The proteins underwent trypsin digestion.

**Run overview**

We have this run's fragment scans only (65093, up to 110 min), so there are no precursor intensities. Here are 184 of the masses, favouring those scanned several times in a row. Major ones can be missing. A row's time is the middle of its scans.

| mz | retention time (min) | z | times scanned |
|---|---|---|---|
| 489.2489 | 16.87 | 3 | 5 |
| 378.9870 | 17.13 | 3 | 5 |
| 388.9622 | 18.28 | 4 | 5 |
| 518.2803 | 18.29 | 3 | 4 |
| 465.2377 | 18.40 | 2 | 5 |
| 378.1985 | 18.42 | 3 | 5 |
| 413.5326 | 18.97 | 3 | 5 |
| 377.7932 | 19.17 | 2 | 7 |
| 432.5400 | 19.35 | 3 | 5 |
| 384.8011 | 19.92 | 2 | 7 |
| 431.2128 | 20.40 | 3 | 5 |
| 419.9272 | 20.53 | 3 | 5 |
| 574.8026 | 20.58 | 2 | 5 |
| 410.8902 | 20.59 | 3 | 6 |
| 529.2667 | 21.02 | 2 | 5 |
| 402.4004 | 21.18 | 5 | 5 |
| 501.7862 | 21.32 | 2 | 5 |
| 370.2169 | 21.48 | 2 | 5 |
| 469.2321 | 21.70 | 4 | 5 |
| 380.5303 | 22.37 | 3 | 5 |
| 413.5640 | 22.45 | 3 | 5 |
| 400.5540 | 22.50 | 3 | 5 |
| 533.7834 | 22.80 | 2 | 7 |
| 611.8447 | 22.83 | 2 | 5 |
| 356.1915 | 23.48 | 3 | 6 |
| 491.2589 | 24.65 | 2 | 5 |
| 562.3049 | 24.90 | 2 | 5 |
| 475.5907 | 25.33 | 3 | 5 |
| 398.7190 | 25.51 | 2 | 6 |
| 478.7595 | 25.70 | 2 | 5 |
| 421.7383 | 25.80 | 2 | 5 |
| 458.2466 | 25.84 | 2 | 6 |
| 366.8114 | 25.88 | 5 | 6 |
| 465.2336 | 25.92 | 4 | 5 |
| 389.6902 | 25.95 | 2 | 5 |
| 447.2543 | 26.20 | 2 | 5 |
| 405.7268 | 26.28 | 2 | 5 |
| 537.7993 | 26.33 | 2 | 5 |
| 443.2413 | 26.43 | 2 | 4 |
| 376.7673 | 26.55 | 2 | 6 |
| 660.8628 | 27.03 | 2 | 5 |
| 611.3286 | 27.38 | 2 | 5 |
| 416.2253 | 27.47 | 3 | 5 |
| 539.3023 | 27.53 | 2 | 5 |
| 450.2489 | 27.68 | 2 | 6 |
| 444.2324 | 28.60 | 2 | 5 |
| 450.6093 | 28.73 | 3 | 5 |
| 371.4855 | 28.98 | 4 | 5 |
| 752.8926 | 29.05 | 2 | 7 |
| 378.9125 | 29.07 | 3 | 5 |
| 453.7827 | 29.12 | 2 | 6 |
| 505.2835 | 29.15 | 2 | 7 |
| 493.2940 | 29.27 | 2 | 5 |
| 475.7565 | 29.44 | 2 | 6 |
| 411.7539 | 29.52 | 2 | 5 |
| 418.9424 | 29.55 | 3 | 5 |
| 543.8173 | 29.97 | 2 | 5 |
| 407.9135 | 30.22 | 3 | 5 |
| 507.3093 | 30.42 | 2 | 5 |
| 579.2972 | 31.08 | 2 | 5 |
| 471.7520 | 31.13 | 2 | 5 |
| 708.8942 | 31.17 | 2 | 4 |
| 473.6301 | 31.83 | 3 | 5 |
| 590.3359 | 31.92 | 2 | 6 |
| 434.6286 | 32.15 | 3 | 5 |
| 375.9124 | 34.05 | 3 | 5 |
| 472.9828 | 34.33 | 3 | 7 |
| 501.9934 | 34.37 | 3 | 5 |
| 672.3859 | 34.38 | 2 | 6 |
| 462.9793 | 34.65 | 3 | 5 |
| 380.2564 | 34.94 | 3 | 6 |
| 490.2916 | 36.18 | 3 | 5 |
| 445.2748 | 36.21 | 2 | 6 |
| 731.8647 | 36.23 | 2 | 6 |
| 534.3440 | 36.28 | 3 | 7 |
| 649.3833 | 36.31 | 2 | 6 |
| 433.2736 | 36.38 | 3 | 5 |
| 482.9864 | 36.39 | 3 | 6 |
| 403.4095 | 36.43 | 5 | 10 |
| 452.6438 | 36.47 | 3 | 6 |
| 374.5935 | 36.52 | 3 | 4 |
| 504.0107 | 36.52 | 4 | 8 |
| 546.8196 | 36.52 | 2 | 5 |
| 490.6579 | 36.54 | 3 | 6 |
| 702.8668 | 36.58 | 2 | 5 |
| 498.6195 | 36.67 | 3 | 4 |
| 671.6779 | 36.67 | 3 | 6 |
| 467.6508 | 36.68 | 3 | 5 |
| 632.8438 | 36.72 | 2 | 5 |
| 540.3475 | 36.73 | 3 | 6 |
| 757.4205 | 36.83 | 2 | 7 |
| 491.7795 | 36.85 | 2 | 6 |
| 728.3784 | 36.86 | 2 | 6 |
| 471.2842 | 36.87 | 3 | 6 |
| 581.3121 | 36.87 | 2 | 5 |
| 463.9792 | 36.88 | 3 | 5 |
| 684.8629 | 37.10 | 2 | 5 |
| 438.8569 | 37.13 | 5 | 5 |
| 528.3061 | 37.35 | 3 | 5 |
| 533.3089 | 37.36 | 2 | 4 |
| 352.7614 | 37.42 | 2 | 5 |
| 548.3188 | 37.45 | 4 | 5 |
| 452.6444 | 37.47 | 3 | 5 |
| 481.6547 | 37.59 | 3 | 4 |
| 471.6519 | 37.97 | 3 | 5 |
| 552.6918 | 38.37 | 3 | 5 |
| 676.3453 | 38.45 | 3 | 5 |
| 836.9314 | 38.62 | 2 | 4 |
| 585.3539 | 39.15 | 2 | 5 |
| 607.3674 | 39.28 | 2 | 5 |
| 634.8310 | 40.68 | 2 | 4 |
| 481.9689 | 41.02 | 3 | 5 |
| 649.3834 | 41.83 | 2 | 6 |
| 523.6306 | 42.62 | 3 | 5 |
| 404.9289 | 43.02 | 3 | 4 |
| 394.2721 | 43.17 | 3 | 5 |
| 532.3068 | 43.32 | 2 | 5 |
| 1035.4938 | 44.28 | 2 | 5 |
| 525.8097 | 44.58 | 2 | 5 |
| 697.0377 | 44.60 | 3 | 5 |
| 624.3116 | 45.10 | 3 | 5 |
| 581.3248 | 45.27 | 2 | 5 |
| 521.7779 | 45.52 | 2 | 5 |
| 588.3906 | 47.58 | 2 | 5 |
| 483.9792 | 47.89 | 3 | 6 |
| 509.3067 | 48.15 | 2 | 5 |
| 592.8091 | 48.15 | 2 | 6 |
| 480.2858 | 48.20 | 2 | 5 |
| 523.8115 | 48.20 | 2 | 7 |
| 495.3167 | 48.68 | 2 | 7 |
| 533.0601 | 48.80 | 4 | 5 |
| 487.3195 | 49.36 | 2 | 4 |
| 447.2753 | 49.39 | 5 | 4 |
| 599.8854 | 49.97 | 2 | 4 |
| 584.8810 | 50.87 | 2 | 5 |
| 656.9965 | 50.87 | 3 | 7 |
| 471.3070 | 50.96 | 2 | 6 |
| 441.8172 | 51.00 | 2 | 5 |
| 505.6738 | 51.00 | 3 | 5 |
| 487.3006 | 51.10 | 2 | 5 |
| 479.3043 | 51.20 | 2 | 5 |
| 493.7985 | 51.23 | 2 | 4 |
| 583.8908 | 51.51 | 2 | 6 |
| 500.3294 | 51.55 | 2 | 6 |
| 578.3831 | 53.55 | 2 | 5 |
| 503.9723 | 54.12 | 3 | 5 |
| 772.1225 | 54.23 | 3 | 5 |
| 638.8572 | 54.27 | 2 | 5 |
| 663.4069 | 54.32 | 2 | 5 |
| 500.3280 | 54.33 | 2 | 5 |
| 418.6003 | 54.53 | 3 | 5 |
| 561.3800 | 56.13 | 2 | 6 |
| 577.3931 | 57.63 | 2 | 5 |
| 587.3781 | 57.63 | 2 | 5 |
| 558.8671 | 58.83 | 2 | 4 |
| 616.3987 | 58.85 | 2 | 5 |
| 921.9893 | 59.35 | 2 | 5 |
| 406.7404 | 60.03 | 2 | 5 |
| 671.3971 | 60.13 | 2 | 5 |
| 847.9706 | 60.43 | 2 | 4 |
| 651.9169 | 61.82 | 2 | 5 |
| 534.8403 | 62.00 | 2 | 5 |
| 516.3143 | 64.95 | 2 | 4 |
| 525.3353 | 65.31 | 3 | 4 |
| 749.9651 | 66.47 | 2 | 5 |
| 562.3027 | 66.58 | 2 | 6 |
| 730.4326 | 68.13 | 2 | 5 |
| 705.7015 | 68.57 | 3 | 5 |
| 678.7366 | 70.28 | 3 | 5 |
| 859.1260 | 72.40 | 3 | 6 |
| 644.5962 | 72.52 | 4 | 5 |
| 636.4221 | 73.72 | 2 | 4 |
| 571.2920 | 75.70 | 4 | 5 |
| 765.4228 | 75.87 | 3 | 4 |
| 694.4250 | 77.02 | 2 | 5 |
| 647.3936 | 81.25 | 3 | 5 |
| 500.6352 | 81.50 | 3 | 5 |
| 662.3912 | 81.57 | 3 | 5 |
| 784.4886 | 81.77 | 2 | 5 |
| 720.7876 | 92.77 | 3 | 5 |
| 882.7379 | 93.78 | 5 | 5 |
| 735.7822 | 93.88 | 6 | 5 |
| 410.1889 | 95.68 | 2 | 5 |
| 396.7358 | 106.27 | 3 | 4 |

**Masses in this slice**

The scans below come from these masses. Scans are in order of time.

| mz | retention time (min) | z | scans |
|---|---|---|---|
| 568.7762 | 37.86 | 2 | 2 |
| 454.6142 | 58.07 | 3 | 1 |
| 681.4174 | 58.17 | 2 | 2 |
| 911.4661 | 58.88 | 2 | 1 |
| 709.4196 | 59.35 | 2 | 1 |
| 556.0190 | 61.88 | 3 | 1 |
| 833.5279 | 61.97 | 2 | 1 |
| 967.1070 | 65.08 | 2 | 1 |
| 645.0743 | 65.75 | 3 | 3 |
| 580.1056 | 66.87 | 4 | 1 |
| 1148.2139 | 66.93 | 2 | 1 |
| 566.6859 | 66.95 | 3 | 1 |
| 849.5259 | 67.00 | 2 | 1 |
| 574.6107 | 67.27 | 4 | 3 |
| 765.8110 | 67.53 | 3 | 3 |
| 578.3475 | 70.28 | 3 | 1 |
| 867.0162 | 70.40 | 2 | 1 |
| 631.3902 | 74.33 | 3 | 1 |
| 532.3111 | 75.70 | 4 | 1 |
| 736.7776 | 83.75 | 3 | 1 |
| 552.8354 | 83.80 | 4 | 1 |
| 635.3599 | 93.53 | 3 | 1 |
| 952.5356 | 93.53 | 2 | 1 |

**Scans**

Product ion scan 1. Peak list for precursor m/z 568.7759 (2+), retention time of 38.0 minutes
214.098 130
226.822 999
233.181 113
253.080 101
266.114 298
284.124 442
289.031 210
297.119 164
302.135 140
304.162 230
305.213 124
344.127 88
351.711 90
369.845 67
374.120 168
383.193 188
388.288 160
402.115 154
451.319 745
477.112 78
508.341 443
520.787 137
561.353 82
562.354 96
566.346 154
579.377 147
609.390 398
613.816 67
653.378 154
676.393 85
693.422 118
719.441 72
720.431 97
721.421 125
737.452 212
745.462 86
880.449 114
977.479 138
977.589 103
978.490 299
Possible peptides: unknown

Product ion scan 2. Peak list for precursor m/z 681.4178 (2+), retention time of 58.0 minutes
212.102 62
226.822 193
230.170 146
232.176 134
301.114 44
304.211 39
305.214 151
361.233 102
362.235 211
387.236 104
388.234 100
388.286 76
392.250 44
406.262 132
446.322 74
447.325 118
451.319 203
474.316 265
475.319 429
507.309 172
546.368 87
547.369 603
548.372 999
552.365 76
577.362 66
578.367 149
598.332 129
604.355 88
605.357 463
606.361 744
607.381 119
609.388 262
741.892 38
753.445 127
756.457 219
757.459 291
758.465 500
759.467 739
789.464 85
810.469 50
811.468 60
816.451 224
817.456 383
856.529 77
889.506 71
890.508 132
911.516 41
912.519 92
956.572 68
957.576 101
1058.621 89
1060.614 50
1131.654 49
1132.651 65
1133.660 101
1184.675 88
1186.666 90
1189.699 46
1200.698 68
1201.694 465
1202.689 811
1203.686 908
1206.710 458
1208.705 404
Possible peptides:
* [TMTpro]-TTVFGTK[TMTpro]: high
Labelled peaks:
- 609.388: y3
- 756.457: y4
- 451.319: y1
- 507.309: b2
- 305.214: intact tag
- 406.262: b1
- 753.445: b4
- 552.365: y2
- 956.572: y6
- 810.469: b5
- 911.516: b6

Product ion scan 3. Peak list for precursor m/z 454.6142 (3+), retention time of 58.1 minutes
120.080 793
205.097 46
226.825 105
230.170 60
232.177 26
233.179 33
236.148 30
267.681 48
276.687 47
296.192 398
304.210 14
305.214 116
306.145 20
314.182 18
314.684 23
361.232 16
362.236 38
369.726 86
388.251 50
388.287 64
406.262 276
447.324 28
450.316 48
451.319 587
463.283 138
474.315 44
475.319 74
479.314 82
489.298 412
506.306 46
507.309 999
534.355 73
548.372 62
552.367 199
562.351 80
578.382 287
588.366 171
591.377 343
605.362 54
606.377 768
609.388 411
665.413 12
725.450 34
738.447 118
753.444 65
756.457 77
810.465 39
Same neutral mass as scan 2, at another charge and at about the same time. The peaks in common include that scan's b1, b2, b4, b5, y1, y2, y3 and y4.
Possible peptides:
* [TMTpro]-TTVFGTK[TMTpro]: very high
Labelled peaks:
- 507.309: b2
- 120.080: imm F
- 606.377: b3
- 451.319: y1
- 489.298: b2-H2O
- 609.388: y3
- 296.192: y3-H2O^2
- 591.377: y3-H2O
- 578.382: a3
- 406.262: b1
- 552.367: y2
- 588.366: b3-H2O
- 738.447: y4-H2O
- 305.214: intact tag
- 369.726: y4-H2O^2
- 479.314: a2
- 756.457: y4
- 534.355: y2-H2O
- 753.444: b4
- 267.681: y2-H2O^2
- 276.687: y2^2
- 205.097: int. FG
- 810.465: b5
- 725.450: a4
- 306.145: int. FGT

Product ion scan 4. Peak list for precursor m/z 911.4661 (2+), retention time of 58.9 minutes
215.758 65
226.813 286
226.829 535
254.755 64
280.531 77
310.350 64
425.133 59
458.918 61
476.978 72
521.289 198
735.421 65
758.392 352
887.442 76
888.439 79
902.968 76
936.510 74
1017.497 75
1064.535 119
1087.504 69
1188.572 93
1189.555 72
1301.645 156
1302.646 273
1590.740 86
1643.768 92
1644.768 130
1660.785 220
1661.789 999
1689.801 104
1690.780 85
Possible peptides:
* [TMTpro]-TDLTAQ[Deamidated]EPAWQTR: moderate
Labelled peaks:
- 758.392: y6
- 521.289: b2
- 1301.645: y11
- 1064.535: b7
- 1188.572: y10
- 888.439: y7 iso1
- 902.968: parent-NH3^2
- 887.442: y7
- 1087.504: y9
- 735.421: b4

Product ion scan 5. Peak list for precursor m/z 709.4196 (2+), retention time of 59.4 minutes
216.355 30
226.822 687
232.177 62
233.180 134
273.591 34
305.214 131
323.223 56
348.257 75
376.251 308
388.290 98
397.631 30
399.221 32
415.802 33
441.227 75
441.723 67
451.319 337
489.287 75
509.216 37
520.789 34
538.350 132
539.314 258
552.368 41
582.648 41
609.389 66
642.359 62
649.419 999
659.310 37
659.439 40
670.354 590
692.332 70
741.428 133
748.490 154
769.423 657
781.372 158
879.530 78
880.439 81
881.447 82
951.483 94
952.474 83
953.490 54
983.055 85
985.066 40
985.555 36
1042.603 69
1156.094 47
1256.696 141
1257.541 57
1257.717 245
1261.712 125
Possible peptides:
* [TMTpro]-AYMVPTK[TMTpro]: very high
Labelled peaks:
- 649.419: y3
- 769.423: b4
- 670.354: b3
- 451.319: y1
- 376.251: b1
- 539.314: b2
- 748.490: y4
- 741.428: a4
- 305.214: intact tag
- 879.530: y5
- 348.257: a1
- 642.359: a3
- 552.368: y2

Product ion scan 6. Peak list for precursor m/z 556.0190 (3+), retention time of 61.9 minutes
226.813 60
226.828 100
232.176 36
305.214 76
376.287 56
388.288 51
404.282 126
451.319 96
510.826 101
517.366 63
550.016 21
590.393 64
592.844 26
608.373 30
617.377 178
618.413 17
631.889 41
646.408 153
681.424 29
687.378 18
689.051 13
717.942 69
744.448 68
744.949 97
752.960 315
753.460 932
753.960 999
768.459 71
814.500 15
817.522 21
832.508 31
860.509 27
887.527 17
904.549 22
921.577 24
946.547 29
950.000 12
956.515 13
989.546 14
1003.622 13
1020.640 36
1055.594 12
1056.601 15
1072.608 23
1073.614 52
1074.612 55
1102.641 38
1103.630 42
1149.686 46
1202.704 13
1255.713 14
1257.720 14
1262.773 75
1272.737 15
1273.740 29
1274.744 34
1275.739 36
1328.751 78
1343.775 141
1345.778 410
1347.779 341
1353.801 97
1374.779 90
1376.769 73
Possible peptides:
* [TMTpro]-VLEVSNLRK[TMTpro]: very high
Labelled peaks:
- 646.408: b3
- 404.282: b1
- 510.826: y6^2
- 451.319: y1
- 305.214: intact tag
- 1262.773: y8
- 590.393: y2-NH3
- 517.366: b2
- 376.287: a1
- 1149.686: y7
- 631.889: y8^2
- 1020.640: y6
- 832.508: b5
- 608.373: b8^2
- 946.547: b6
- 921.577: y5
- 904.549: y5-NH3
- 550.016: parent-H2O^3
- 817.522: y4-NH3
- 618.413: a3
- 814.500: b5-H2O
- 1003.622: y6-NH3

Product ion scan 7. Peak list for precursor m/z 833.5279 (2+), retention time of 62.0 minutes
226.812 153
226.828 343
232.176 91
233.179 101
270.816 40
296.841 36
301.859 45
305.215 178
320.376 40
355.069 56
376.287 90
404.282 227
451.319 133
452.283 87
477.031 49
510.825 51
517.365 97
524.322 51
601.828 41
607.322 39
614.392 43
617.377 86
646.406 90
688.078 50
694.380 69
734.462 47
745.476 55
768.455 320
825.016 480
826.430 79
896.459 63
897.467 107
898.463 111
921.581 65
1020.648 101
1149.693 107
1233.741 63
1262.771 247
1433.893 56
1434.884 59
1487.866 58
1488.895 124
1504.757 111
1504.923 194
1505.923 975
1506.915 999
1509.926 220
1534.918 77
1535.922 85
Same neutral mass as scan 6, in a different charge state and at about the same time. Recurring here: that scan's b2, b3, y1, y5, y6, y6^2, y7 and y8.
Possible peptides:
* [TMTpro]-VLEVSNLRK[TMTpro]: very high
Labelled peaks:
- 825.016: parent-NH3^2
- 1262.771: y8
- 404.282: b1
- 305.215: intact tag
- 451.319: y1
- 1149.693: y7
- 1020.648: y6
- 517.365: b2
- 376.287: a1
- 646.406: b3
- 452.283: y5-H2O^2
- 921.581: y5
- 745.476: b4
- 510.825: y6^2

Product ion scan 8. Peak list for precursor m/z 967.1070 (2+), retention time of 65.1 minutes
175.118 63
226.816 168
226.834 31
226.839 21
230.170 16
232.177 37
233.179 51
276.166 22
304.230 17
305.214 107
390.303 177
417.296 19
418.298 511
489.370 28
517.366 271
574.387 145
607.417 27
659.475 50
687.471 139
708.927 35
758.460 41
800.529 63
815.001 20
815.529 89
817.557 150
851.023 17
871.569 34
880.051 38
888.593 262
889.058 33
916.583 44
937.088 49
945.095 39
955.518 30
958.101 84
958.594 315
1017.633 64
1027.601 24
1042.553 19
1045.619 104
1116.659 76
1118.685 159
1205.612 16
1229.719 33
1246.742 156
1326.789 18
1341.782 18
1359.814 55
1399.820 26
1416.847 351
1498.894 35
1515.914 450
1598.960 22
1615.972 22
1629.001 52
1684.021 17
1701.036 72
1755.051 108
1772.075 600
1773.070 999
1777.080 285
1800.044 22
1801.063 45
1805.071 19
Possible peptides:
* [TMTpro]-IVGLQTEAPLK[TMTpro]R: very high
Labelled peaks:
- 418.298: b1
- 1515.914: y11
- 1416.847: y10
- 958.594: parent-NH3^2
- 517.366: b2
- 888.593: y5
- 390.303: a1
- 1118.685: y7
- 1246.742: y8
- 817.557: y4
- 574.387: b3
- 687.471: b4
- 305.214: intact tag
- 1045.619: b7
- 815.529: b5
- 958.101: parent-H2O^2
- 1116.659: b8
- 1017.633: y6
- 175.118: y1
- 800.529: y4-NH3
- 1359.814: y9
- 659.475: a4
- 916.583: b6
- 758.460: y11^2
- 880.051: b11^2
- 708.927: y10^2
- 1498.894: y11-NH3
- 871.569: y5-NH3
- 1229.719: y8-NH3
- 489.370: a2
- 607.417: y2
- 1399.820: y10-NH3
- 1027.601: b7-H2O
- 1326.789: b10

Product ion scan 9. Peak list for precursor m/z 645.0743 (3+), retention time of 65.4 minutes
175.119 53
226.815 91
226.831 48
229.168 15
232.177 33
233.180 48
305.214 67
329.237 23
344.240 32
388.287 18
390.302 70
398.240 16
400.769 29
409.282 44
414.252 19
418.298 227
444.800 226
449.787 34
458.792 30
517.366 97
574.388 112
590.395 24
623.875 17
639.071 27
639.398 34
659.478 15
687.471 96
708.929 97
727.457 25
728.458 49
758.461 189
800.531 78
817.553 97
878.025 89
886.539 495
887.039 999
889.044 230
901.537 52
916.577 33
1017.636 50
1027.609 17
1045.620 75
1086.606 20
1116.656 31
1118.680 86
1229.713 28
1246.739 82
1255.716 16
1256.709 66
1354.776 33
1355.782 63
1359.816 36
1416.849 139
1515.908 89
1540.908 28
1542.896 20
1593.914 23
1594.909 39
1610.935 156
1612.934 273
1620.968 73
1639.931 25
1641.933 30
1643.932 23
The same neutral mass as scan 8, at another charge and at about the same time. The peaks in common include that scan's y6, y7, y8, y9, y10, y10^2, y11 and y11^2.
Possible peptides:
* [TMTpro]-IVGLQTEAPLK[TMTpro]R: very high
Labelled peaks:
- 418.298: b1
- 444.800: y5^2
- 758.461: y11^2
- 1416.849: y10
- 574.388: b3
- 708.929: y10^2
- 817.553: y4
- 517.366: b2
- 687.471: b4
- 1515.908: y11
- 1118.680: y7
- 1246.739: y8
- 800.531: y4-NH3
- 1045.620: b7
- 390.302: a1
- 305.214: intact tag
- 175.119: y1
- 1017.636: y6
- 409.282: y4^2
- 1359.816: y9
- 639.398: parent-NH3^3
- 916.577: b6
- 1116.656: b8
- 400.769: y4-NH3^2
- 1229.713: y8-NH3
- 639.071: parent-H2O^3
- 590.395: y2-NH3
- 1027.609: b7-H2O
- 623.875: y8^2
- 398.240: int. VGLQ
- 659.478: a4

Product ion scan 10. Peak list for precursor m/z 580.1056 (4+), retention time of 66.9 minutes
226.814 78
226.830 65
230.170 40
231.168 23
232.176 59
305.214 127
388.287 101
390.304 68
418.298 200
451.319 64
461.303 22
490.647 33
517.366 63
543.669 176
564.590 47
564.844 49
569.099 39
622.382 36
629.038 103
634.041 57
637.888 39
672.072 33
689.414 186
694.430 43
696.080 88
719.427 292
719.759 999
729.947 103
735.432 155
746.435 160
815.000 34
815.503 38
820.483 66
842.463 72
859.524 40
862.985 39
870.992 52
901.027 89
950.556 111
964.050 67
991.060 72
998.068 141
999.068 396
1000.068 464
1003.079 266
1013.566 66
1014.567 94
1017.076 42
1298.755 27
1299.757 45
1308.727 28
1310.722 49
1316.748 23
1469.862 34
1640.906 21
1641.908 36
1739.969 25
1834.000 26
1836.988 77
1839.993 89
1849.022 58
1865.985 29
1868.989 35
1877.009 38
Possible peptides: no confident match

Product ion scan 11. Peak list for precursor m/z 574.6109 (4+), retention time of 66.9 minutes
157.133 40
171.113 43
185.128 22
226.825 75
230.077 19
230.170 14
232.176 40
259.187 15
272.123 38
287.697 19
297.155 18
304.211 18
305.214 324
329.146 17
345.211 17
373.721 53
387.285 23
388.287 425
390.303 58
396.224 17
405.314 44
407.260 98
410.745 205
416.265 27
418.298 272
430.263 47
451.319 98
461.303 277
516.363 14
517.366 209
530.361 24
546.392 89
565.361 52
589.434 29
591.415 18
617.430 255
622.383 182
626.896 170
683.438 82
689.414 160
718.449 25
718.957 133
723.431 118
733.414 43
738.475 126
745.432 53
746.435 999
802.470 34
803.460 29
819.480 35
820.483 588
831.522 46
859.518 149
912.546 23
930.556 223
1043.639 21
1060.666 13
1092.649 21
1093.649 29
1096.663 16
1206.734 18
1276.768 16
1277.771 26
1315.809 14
Possible peptides:
* [TMTpro]-IVGDGIAIK[TMTpro]PTGNK[TMTpro]: very high
Labelled peaks:
- 746.435: b5
- 820.483: y5
- 305.214: intact tag
- 418.298: b1
- 617.430: int. AIK[TMTpro]
- 930.556: b7
- 517.366: b2
- 410.745: y5^2
- 622.383: y3
- 626.896: y6^2
- 689.414: b4
- 859.518: b6
- 718.957: y8^2
- 738.475: b9^2
- 723.431: y4
- 451.319: y1
- 546.392: a3
- 683.438: y7^2
- 390.303: a1
- 565.361: y2
- 831.522: a6
- 171.113: int. GI
- 157.133: int. IA-CO
- 272.123: int. VGD
- 802.470: y5-H2O
- 803.460: y5-NH3
- 530.361: int. K[TMTpro]P
- 912.546: b7-H2O
- 185.128: int. IA
- 1043.639: b8
- 230.077: int. GDG
- 329.146: int. VGDG

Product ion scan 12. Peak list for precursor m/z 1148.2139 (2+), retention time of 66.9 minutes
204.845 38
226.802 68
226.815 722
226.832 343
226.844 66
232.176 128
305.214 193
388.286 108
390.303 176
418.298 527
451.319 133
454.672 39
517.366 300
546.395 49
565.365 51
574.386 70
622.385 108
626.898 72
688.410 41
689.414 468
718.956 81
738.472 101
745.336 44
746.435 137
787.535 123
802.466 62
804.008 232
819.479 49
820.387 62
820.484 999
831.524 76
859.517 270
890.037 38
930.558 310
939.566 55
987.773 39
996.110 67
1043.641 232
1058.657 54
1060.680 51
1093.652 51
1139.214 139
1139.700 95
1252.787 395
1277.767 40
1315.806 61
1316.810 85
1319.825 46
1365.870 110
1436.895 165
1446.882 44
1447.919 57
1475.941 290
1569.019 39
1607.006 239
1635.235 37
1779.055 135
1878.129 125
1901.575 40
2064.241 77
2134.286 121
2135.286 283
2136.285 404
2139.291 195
Same neutral mass as scan 11, in a different charge state and at about the same time. Shared peaks include scan 11's b7, b8, b9^2, y1, y2, y3, y5 and y8^2.
Possible peptides:
* [TMTpro]-IVGDGIAIK[TMTpro]PTGNK[TMTpro]: very high
Labelled peaks:
- 820.484: y5
- 418.298: b1
- 689.414: b4
- 1252.787: y6
- 930.558: b7
- 517.366: b2
- 1475.941: b9
- 859.517: b6
- 1607.006: y10
- 804.008: y10^2
- 1043.641: b8
- 305.214: intact tag
- 390.303: a1
- 1436.895: y8
- 1139.214: parent-H2O^2
- 746.435: b5
- 1779.055: y12
- 451.319: y1
- 1878.129: y13
- 1365.870: y7
- 622.385: y3
- 738.472: b9^2
- 1139.700: parent-NH3^2
- 718.956: y8^2
- 831.524: a6
- 574.386: b3
- 802.466: y5-H2O
- 939.566: y13^2
- 565.365: y2
- 546.395: a3
- 890.037: y12^2

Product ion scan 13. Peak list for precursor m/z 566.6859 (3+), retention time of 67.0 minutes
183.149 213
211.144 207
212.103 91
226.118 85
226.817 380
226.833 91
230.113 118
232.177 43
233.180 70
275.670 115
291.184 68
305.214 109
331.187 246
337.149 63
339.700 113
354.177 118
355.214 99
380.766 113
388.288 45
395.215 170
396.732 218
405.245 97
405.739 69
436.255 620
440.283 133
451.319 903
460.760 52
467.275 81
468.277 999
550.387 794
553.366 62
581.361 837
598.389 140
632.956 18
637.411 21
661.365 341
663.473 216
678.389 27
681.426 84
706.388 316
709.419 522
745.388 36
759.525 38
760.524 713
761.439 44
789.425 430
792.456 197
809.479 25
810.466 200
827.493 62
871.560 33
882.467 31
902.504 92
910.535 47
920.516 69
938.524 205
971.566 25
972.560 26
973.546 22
Possible peptides:
* [TMTpro]-YLQTQPLVK[TMTpro]: very high
Labelled peaks:
- 468.277: b1
- 451.319: y1
- 581.361: b2
- 550.387: y2
- 760.524: y4
- 709.419: b3
- 663.473: y3
- 183.149: int. PL-CO
- 211.144: int. PL
- 938.524: b5
- 810.466: b4
- 792.456: b4-H2O
- 440.283: a1
- 230.113: int. QT
- 380.766: y4^2
- 305.214: intact tag
- 212.103: int. QT-H2O
- 226.118: int. QP
- 681.426: a3
- 920.516: b5-H2O
- 553.366: a2
- 910.535: a5
- 871.560: y5-NH3

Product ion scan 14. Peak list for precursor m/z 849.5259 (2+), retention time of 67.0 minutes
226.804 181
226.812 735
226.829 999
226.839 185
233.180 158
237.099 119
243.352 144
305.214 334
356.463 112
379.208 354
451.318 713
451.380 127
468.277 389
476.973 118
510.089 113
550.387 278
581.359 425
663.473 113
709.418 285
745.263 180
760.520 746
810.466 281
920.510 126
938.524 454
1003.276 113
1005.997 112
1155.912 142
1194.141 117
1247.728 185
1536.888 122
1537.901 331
Same neutral mass as scan 13, at another charge and at about the same time. Recurring here: scan 13's b2, b3, b4, b5, y1, y2, y3 and y4.
Possible peptides:
* [TMTpro]-YLQTQPLVK[TMTpro]: very high
Labelled peaks:
- 760.520: y4
- 451.318: y1
- 938.524: b5
- 581.359: b2
- 468.277: b1
- 305.214: intact tag
- 709.418: b3
- 810.466: b4
- 550.387: y2
- 1247.728: b8
- 920.510: b5-H2O
- 663.473: y3

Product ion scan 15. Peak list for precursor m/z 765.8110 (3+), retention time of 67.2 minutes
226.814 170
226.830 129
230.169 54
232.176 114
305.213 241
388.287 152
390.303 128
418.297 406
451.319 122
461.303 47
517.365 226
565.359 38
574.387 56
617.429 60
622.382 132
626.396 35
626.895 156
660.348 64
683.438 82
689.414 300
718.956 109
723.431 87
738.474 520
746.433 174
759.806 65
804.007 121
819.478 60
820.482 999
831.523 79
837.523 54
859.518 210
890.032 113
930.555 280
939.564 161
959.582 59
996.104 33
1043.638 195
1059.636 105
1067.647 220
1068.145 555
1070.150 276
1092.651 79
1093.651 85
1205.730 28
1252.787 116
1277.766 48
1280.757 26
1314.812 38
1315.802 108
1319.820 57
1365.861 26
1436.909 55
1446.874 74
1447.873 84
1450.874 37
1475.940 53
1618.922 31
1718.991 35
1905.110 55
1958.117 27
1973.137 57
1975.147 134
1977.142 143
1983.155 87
The same neutral mass as scan 12, in a different charge state and at about the same time. The peaks in common include that scan's y5, y6, y7, y8, y8^2, y10^2, y12^2 and y13^2.
Possible peptides:
* [TMTpro]-IVGDGIAIK[TMTpro]PTGNK[TMTpro]: very high
Labelled peaks:
- 820.482: y5
- 738.474: b9^2
- 418.297: b1
- 689.414: b4
- 930.555: b7
- 305.213: intact tag
- 517.365: b2
- 859.518: b6
- 1043.638: b8
- 746.433: b5
- 939.564: y13^2
- 626.895: y6^2
- 622.382: y3
- 390.303: a1
- 451.319: y1
- 804.007: y10^2
- 1252.787: y6
- 890.032: y12^2
- 718.956: y8^2
- 723.431: y4
- 683.438: y7^2
- 831.523: a6
- 759.806: parent-H2O^3
- 617.429: int. AIK[TMTpro]
- 574.387: b3
- 1436.909: y8
- 837.523: b11^2
- 1475.940: b9
- 565.359: y2
- 1365.861: y7

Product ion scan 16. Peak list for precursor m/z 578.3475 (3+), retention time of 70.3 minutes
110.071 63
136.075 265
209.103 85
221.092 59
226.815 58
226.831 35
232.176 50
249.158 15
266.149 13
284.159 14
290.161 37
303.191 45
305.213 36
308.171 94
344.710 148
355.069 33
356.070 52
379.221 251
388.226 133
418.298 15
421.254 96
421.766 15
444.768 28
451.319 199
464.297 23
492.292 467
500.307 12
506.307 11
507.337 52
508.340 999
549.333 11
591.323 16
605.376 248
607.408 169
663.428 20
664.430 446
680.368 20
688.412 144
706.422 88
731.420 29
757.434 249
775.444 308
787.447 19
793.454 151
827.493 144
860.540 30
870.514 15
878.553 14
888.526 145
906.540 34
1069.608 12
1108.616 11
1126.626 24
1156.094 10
Possible peptides:
* HAVIALTSIYGVGK[TMTpro]: very high
Labelled peaks:
- 508.340: y2
- 492.292: b5
- 664.430: y4
- 775.444: b8-H2O
- 136.075: imm Y
- 605.376: b6
- 451.319: y1
- 607.408: y3
- 793.454: b8
- 344.710: b7-H2O^2
- 888.526: b9-H2O
- 688.412: b7-H2O
- 827.493: y5
- 388.226: b8-H2O^2
- 421.254: b4
- 308.171: b3
- 706.422: b7
- 209.103: b2
- 110.071: imm H
- 221.092: int. YG
- 303.191: b6^2
- 290.161: b3-H2O
- 305.213: intact tag
- 906.540: b9
- 444.768: b9-H2O^2
- 1126.626: b11
- 464.297: a5
- 1069.608: b10
- 1108.616: b11-H2O

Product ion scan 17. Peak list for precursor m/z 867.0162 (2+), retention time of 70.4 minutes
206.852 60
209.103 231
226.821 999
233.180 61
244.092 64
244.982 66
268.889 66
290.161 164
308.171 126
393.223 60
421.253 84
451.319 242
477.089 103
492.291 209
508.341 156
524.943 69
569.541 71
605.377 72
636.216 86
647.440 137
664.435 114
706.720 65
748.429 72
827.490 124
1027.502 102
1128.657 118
The same neutral mass as scan 16, at another charge and at about the same time. The peaks in common include that scan's b3, b4, b5, b6, y1, y2, y4 and y5.
Possible peptides:
* HAVIALTSIYGVGK[TMTpro]: very high
Labelled peaks:
- 451.319: y1
- 209.103: b2
- 492.291: b5
- 290.161: b3-H2O
- 508.341: y2
- 308.171: b3
- 827.490: y5
- 1128.657: y8
- 664.435: y4
- 421.253: b4
- 605.377: b6

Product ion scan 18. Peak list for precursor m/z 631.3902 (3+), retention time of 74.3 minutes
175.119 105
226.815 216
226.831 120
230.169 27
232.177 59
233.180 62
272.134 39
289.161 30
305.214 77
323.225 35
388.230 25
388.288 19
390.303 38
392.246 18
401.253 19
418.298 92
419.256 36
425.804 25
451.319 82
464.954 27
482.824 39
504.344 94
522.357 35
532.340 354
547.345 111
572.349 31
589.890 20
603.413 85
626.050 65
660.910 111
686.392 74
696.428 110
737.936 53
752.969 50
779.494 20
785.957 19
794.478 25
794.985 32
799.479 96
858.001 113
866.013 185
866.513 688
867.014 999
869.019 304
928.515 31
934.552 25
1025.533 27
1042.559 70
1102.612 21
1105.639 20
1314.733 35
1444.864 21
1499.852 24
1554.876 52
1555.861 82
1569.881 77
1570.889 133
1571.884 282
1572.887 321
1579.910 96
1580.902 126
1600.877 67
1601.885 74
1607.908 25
Possible peptides:
* [TMTpro]-LK[TMTpro]NELNALVNR: very high
Labelled peaks:
- 660.910: b6^2
- 547.345: b4^2
- 696.428: b7^2
- 175.119: y1
- 799.479: y7
- 418.298: b1
- 305.214: intact tag
- 686.392: y6
- 1042.559: y9
- 737.936: y10^2
- 752.969: b8^2
- 272.134: y2-NH3
- 482.824: b3^2
- 390.303: a1
- 572.349: y5
- 928.515: y8
- 289.161: y2
- 1025.533: y9-NH3
- 388.230: y3
- 425.804: b2^2

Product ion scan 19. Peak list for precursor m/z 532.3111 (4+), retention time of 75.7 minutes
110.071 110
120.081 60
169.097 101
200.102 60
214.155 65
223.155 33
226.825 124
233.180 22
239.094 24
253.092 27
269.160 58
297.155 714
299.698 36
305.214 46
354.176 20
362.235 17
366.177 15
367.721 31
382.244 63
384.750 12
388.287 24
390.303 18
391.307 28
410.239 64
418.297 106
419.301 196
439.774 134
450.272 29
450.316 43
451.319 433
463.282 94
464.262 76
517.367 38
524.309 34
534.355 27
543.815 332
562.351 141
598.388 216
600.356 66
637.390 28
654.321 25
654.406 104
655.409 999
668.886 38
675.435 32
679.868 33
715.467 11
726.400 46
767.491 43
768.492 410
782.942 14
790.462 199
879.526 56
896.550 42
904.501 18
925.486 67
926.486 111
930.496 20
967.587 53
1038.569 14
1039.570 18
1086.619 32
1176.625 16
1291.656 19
Possible peptides: no reliable match

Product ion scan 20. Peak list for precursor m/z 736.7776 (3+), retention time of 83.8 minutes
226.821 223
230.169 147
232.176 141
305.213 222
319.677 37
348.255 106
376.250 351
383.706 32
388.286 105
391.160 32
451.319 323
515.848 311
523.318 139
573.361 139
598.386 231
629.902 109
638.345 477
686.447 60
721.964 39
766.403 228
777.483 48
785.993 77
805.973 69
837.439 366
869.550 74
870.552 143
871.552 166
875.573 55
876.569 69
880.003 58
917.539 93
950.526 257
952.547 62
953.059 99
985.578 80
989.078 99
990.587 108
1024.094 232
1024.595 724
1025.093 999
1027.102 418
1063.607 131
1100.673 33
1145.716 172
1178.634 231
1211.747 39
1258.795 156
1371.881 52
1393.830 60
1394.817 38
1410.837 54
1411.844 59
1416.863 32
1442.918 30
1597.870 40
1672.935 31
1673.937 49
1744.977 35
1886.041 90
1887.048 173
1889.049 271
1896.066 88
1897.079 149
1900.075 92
Possible peptides:
* [TMTpro]-AFDQAIIDK[TMTpro]FK[TMTpro]: very high
Labelled peaks:
- 638.345: b3
- 837.439: b5
- 376.250: b1
- 451.319: y1
- 515.848: y3^2
- 950.526: b6
- 598.386: y2
- 1178.634: b8
- 766.403: b4
- 305.213: intact tag
- 1145.716: y4
- 1258.795: y5
- 523.318: b2
- 573.361: y4^2
- 1063.607: b7
- 629.902: y5^2
- 348.255: a1
- 785.993: y8^2
- 805.973: b9^2
- 686.447: y6^2
- 1371.881: y6
- 777.483: y8-NH3^2
- 721.964: y7^2
- 391.160: int. FDQ
- 1442.918: y7

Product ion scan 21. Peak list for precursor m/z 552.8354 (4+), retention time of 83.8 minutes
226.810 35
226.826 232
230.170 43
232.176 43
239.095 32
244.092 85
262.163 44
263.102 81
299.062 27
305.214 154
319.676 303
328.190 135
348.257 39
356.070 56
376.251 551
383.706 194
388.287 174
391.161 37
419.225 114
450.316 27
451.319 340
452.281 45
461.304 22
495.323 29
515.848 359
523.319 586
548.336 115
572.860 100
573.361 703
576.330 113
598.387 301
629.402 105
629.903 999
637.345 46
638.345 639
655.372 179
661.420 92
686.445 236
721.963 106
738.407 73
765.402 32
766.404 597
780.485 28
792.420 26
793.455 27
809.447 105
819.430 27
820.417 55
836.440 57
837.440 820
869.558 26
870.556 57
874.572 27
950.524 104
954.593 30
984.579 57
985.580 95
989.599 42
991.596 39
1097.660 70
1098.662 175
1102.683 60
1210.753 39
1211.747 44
The same neutral mass as scan 20, in a different charge state and at about the same time. Shared peaks include scan 20's b6, y1, y2, y3^2, y4^2, y5^2, y6^2 and y7^2.
Possible peptides:
* [TMTpro]-AFDQAIIDK[TMTpro]FK[TMTpro]: very high
Labelled peaks:
- 629.903: y5^2
- 837.440: b5
- 573.361: y4^2
- 638.345: b3
- 766.404: b4
- 523.319: b2
- 376.251: b1
- 515.848: y3^2
- 451.319: y1
- 598.387: y2
- 686.445: y6^2
- 305.214: intact tag
- 548.336: parent-H2O^4
- 721.963: y7^2
- 809.447: a5
- 950.524: b6
- 661.420: int. IDK[TMTpro]
- 244.092: int. DQ
- 263.102: int. FD
- 738.407: a4
- 820.417: b5-NH3
- 348.257: a1
- 391.161: int. FDQ
- 495.323: a2
- 819.430: b5-H2O

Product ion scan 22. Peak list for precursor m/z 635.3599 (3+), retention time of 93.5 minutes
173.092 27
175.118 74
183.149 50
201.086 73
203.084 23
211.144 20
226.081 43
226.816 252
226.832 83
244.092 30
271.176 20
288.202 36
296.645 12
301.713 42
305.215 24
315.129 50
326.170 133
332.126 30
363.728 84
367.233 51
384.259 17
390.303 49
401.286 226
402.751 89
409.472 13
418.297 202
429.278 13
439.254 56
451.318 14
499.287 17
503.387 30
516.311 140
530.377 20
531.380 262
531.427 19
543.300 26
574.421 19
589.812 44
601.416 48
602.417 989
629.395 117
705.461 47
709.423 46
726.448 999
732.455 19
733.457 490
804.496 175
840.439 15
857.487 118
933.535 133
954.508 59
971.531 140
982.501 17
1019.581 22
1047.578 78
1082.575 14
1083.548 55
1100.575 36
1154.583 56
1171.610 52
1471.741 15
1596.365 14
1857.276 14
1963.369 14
Possible peptides:
* [TMTpro]-LIAMAENMPIDILR: very high
Labelled peaks:
- 726.448: y6
- 602.417: b3
- 733.457: b4
- 531.380: b2
- 401.286: y3
- 418.297: b1
- 804.496: b5
- 516.311: y4
- 971.531: y8
- 326.170: int. PID
- 933.535: b6
- 857.487: y7
- 629.395: y5
- 363.728: y6^2
- 1047.578: b7
- 175.118: y1
- 201.086: int. AE
- 954.508: y8-NH3
- 439.254: int. PIDI
- 1154.583: y10-NH3
- 1083.548: y9-NH3
- 1171.610: y10
- 183.149: int. PI-CO
- 315.129: int. AEN
- 390.303: a1
- 705.461: a4
- 709.423: y6-NH3
- 226.081: int. EN-H2O
- 288.202: y2
- 1100.575: y9
- 244.092: int. EN
- 503.387: a2
- 332.126: int. MAE
- 173.092: int. AE-CO
- 305.215: intact tag
- 203.084: int. AM
- 1019.581: a7
- 271.176: y2-NH3
- 211.144: int. PI
- 574.421: a3
- 499.287: y4-NH3
- 384.259: y3-NH3

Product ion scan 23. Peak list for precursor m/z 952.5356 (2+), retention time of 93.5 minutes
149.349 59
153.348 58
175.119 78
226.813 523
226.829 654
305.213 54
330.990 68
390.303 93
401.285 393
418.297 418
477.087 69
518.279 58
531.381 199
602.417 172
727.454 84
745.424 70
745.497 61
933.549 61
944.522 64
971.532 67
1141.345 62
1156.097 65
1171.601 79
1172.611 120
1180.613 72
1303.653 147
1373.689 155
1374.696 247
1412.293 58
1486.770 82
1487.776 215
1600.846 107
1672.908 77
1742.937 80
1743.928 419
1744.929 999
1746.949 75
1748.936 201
The same neutral mass as scan 22, in a different charge state and at about the same time. Shared peaks include that scan's b1, b2, b3, y1, y3, y8 and y10.
Possible peptides:
* [TMTpro]-LIAMAENMPIDILR: very high
Labelled peaks:
- 418.297: b1
- 401.285: y3
- 1374.696: y12 iso1
- 531.381: b2
- 602.417: b3
- 1373.689: y12
- 390.303: a1
- 1486.770: y13
- 1171.601: y10
- 175.119: y1
- 971.532: y8
- 305.213: intact tag

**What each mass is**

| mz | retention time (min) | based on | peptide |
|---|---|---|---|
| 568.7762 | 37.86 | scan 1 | no label |
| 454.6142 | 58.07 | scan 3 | [TMTpro]-TTVFGTK[TMTpro] |
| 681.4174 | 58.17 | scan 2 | [TMTpro]-TTVFGTK[TMTpro] |
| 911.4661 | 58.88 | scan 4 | [TMTpro]-TDLTAQ[Deamidated]EPAWQTR (uncertain) |
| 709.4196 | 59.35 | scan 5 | [TMTpro]-AYMVPTK[TMTpro] |
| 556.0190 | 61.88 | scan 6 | [TMTpro]-VLEVSNLRK[TMTpro] |
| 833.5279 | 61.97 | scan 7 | [TMTpro]-VLEVSNLRK[TMTpro] |
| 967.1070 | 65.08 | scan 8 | [TMTpro]-IVGLQTEAPLK[TMTpro]R |
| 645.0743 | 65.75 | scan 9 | [TMTpro]-IVGLQTEAPLK[TMTpro]R |
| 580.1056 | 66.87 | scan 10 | no label |
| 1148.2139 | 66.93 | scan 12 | [TMTpro]-IVGDGIAIK[TMTpro]PTGNK[TMTpro] |
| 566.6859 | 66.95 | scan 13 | [TMTpro]-YLQTQPLVK[TMTpro] |
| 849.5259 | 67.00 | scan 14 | [TMTpro]-YLQTQPLVK[TMTpro] |
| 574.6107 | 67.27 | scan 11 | [TMTpro]-IVGDGIAIK[TMTpro]PTGNK[TMTpro] |
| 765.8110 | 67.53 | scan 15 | [TMTpro]-IVGDGIAIK[TMTpro]PTGNK[TMTpro] |
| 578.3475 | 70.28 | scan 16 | HAVIALTSIYGVGK[TMTpro] |
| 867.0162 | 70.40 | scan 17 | HAVIALTSIYGVGK[TMTpro] |
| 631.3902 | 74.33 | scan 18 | [TMTpro]-LK[TMTpro]NELNALVNR |
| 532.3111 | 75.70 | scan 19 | no label |
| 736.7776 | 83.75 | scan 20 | [TMTpro]-AFDQAIIDK[TMTpro]FK[TMTpro] |
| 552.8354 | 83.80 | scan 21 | [TMTpro]-AFDQAIIDK[TMTpro]FK[TMTpro] |
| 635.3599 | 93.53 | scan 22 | [TMTpro]-LIAMAENMPIDILR |
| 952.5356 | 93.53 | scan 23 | [TMTpro]-LIAMAENMPIDILR |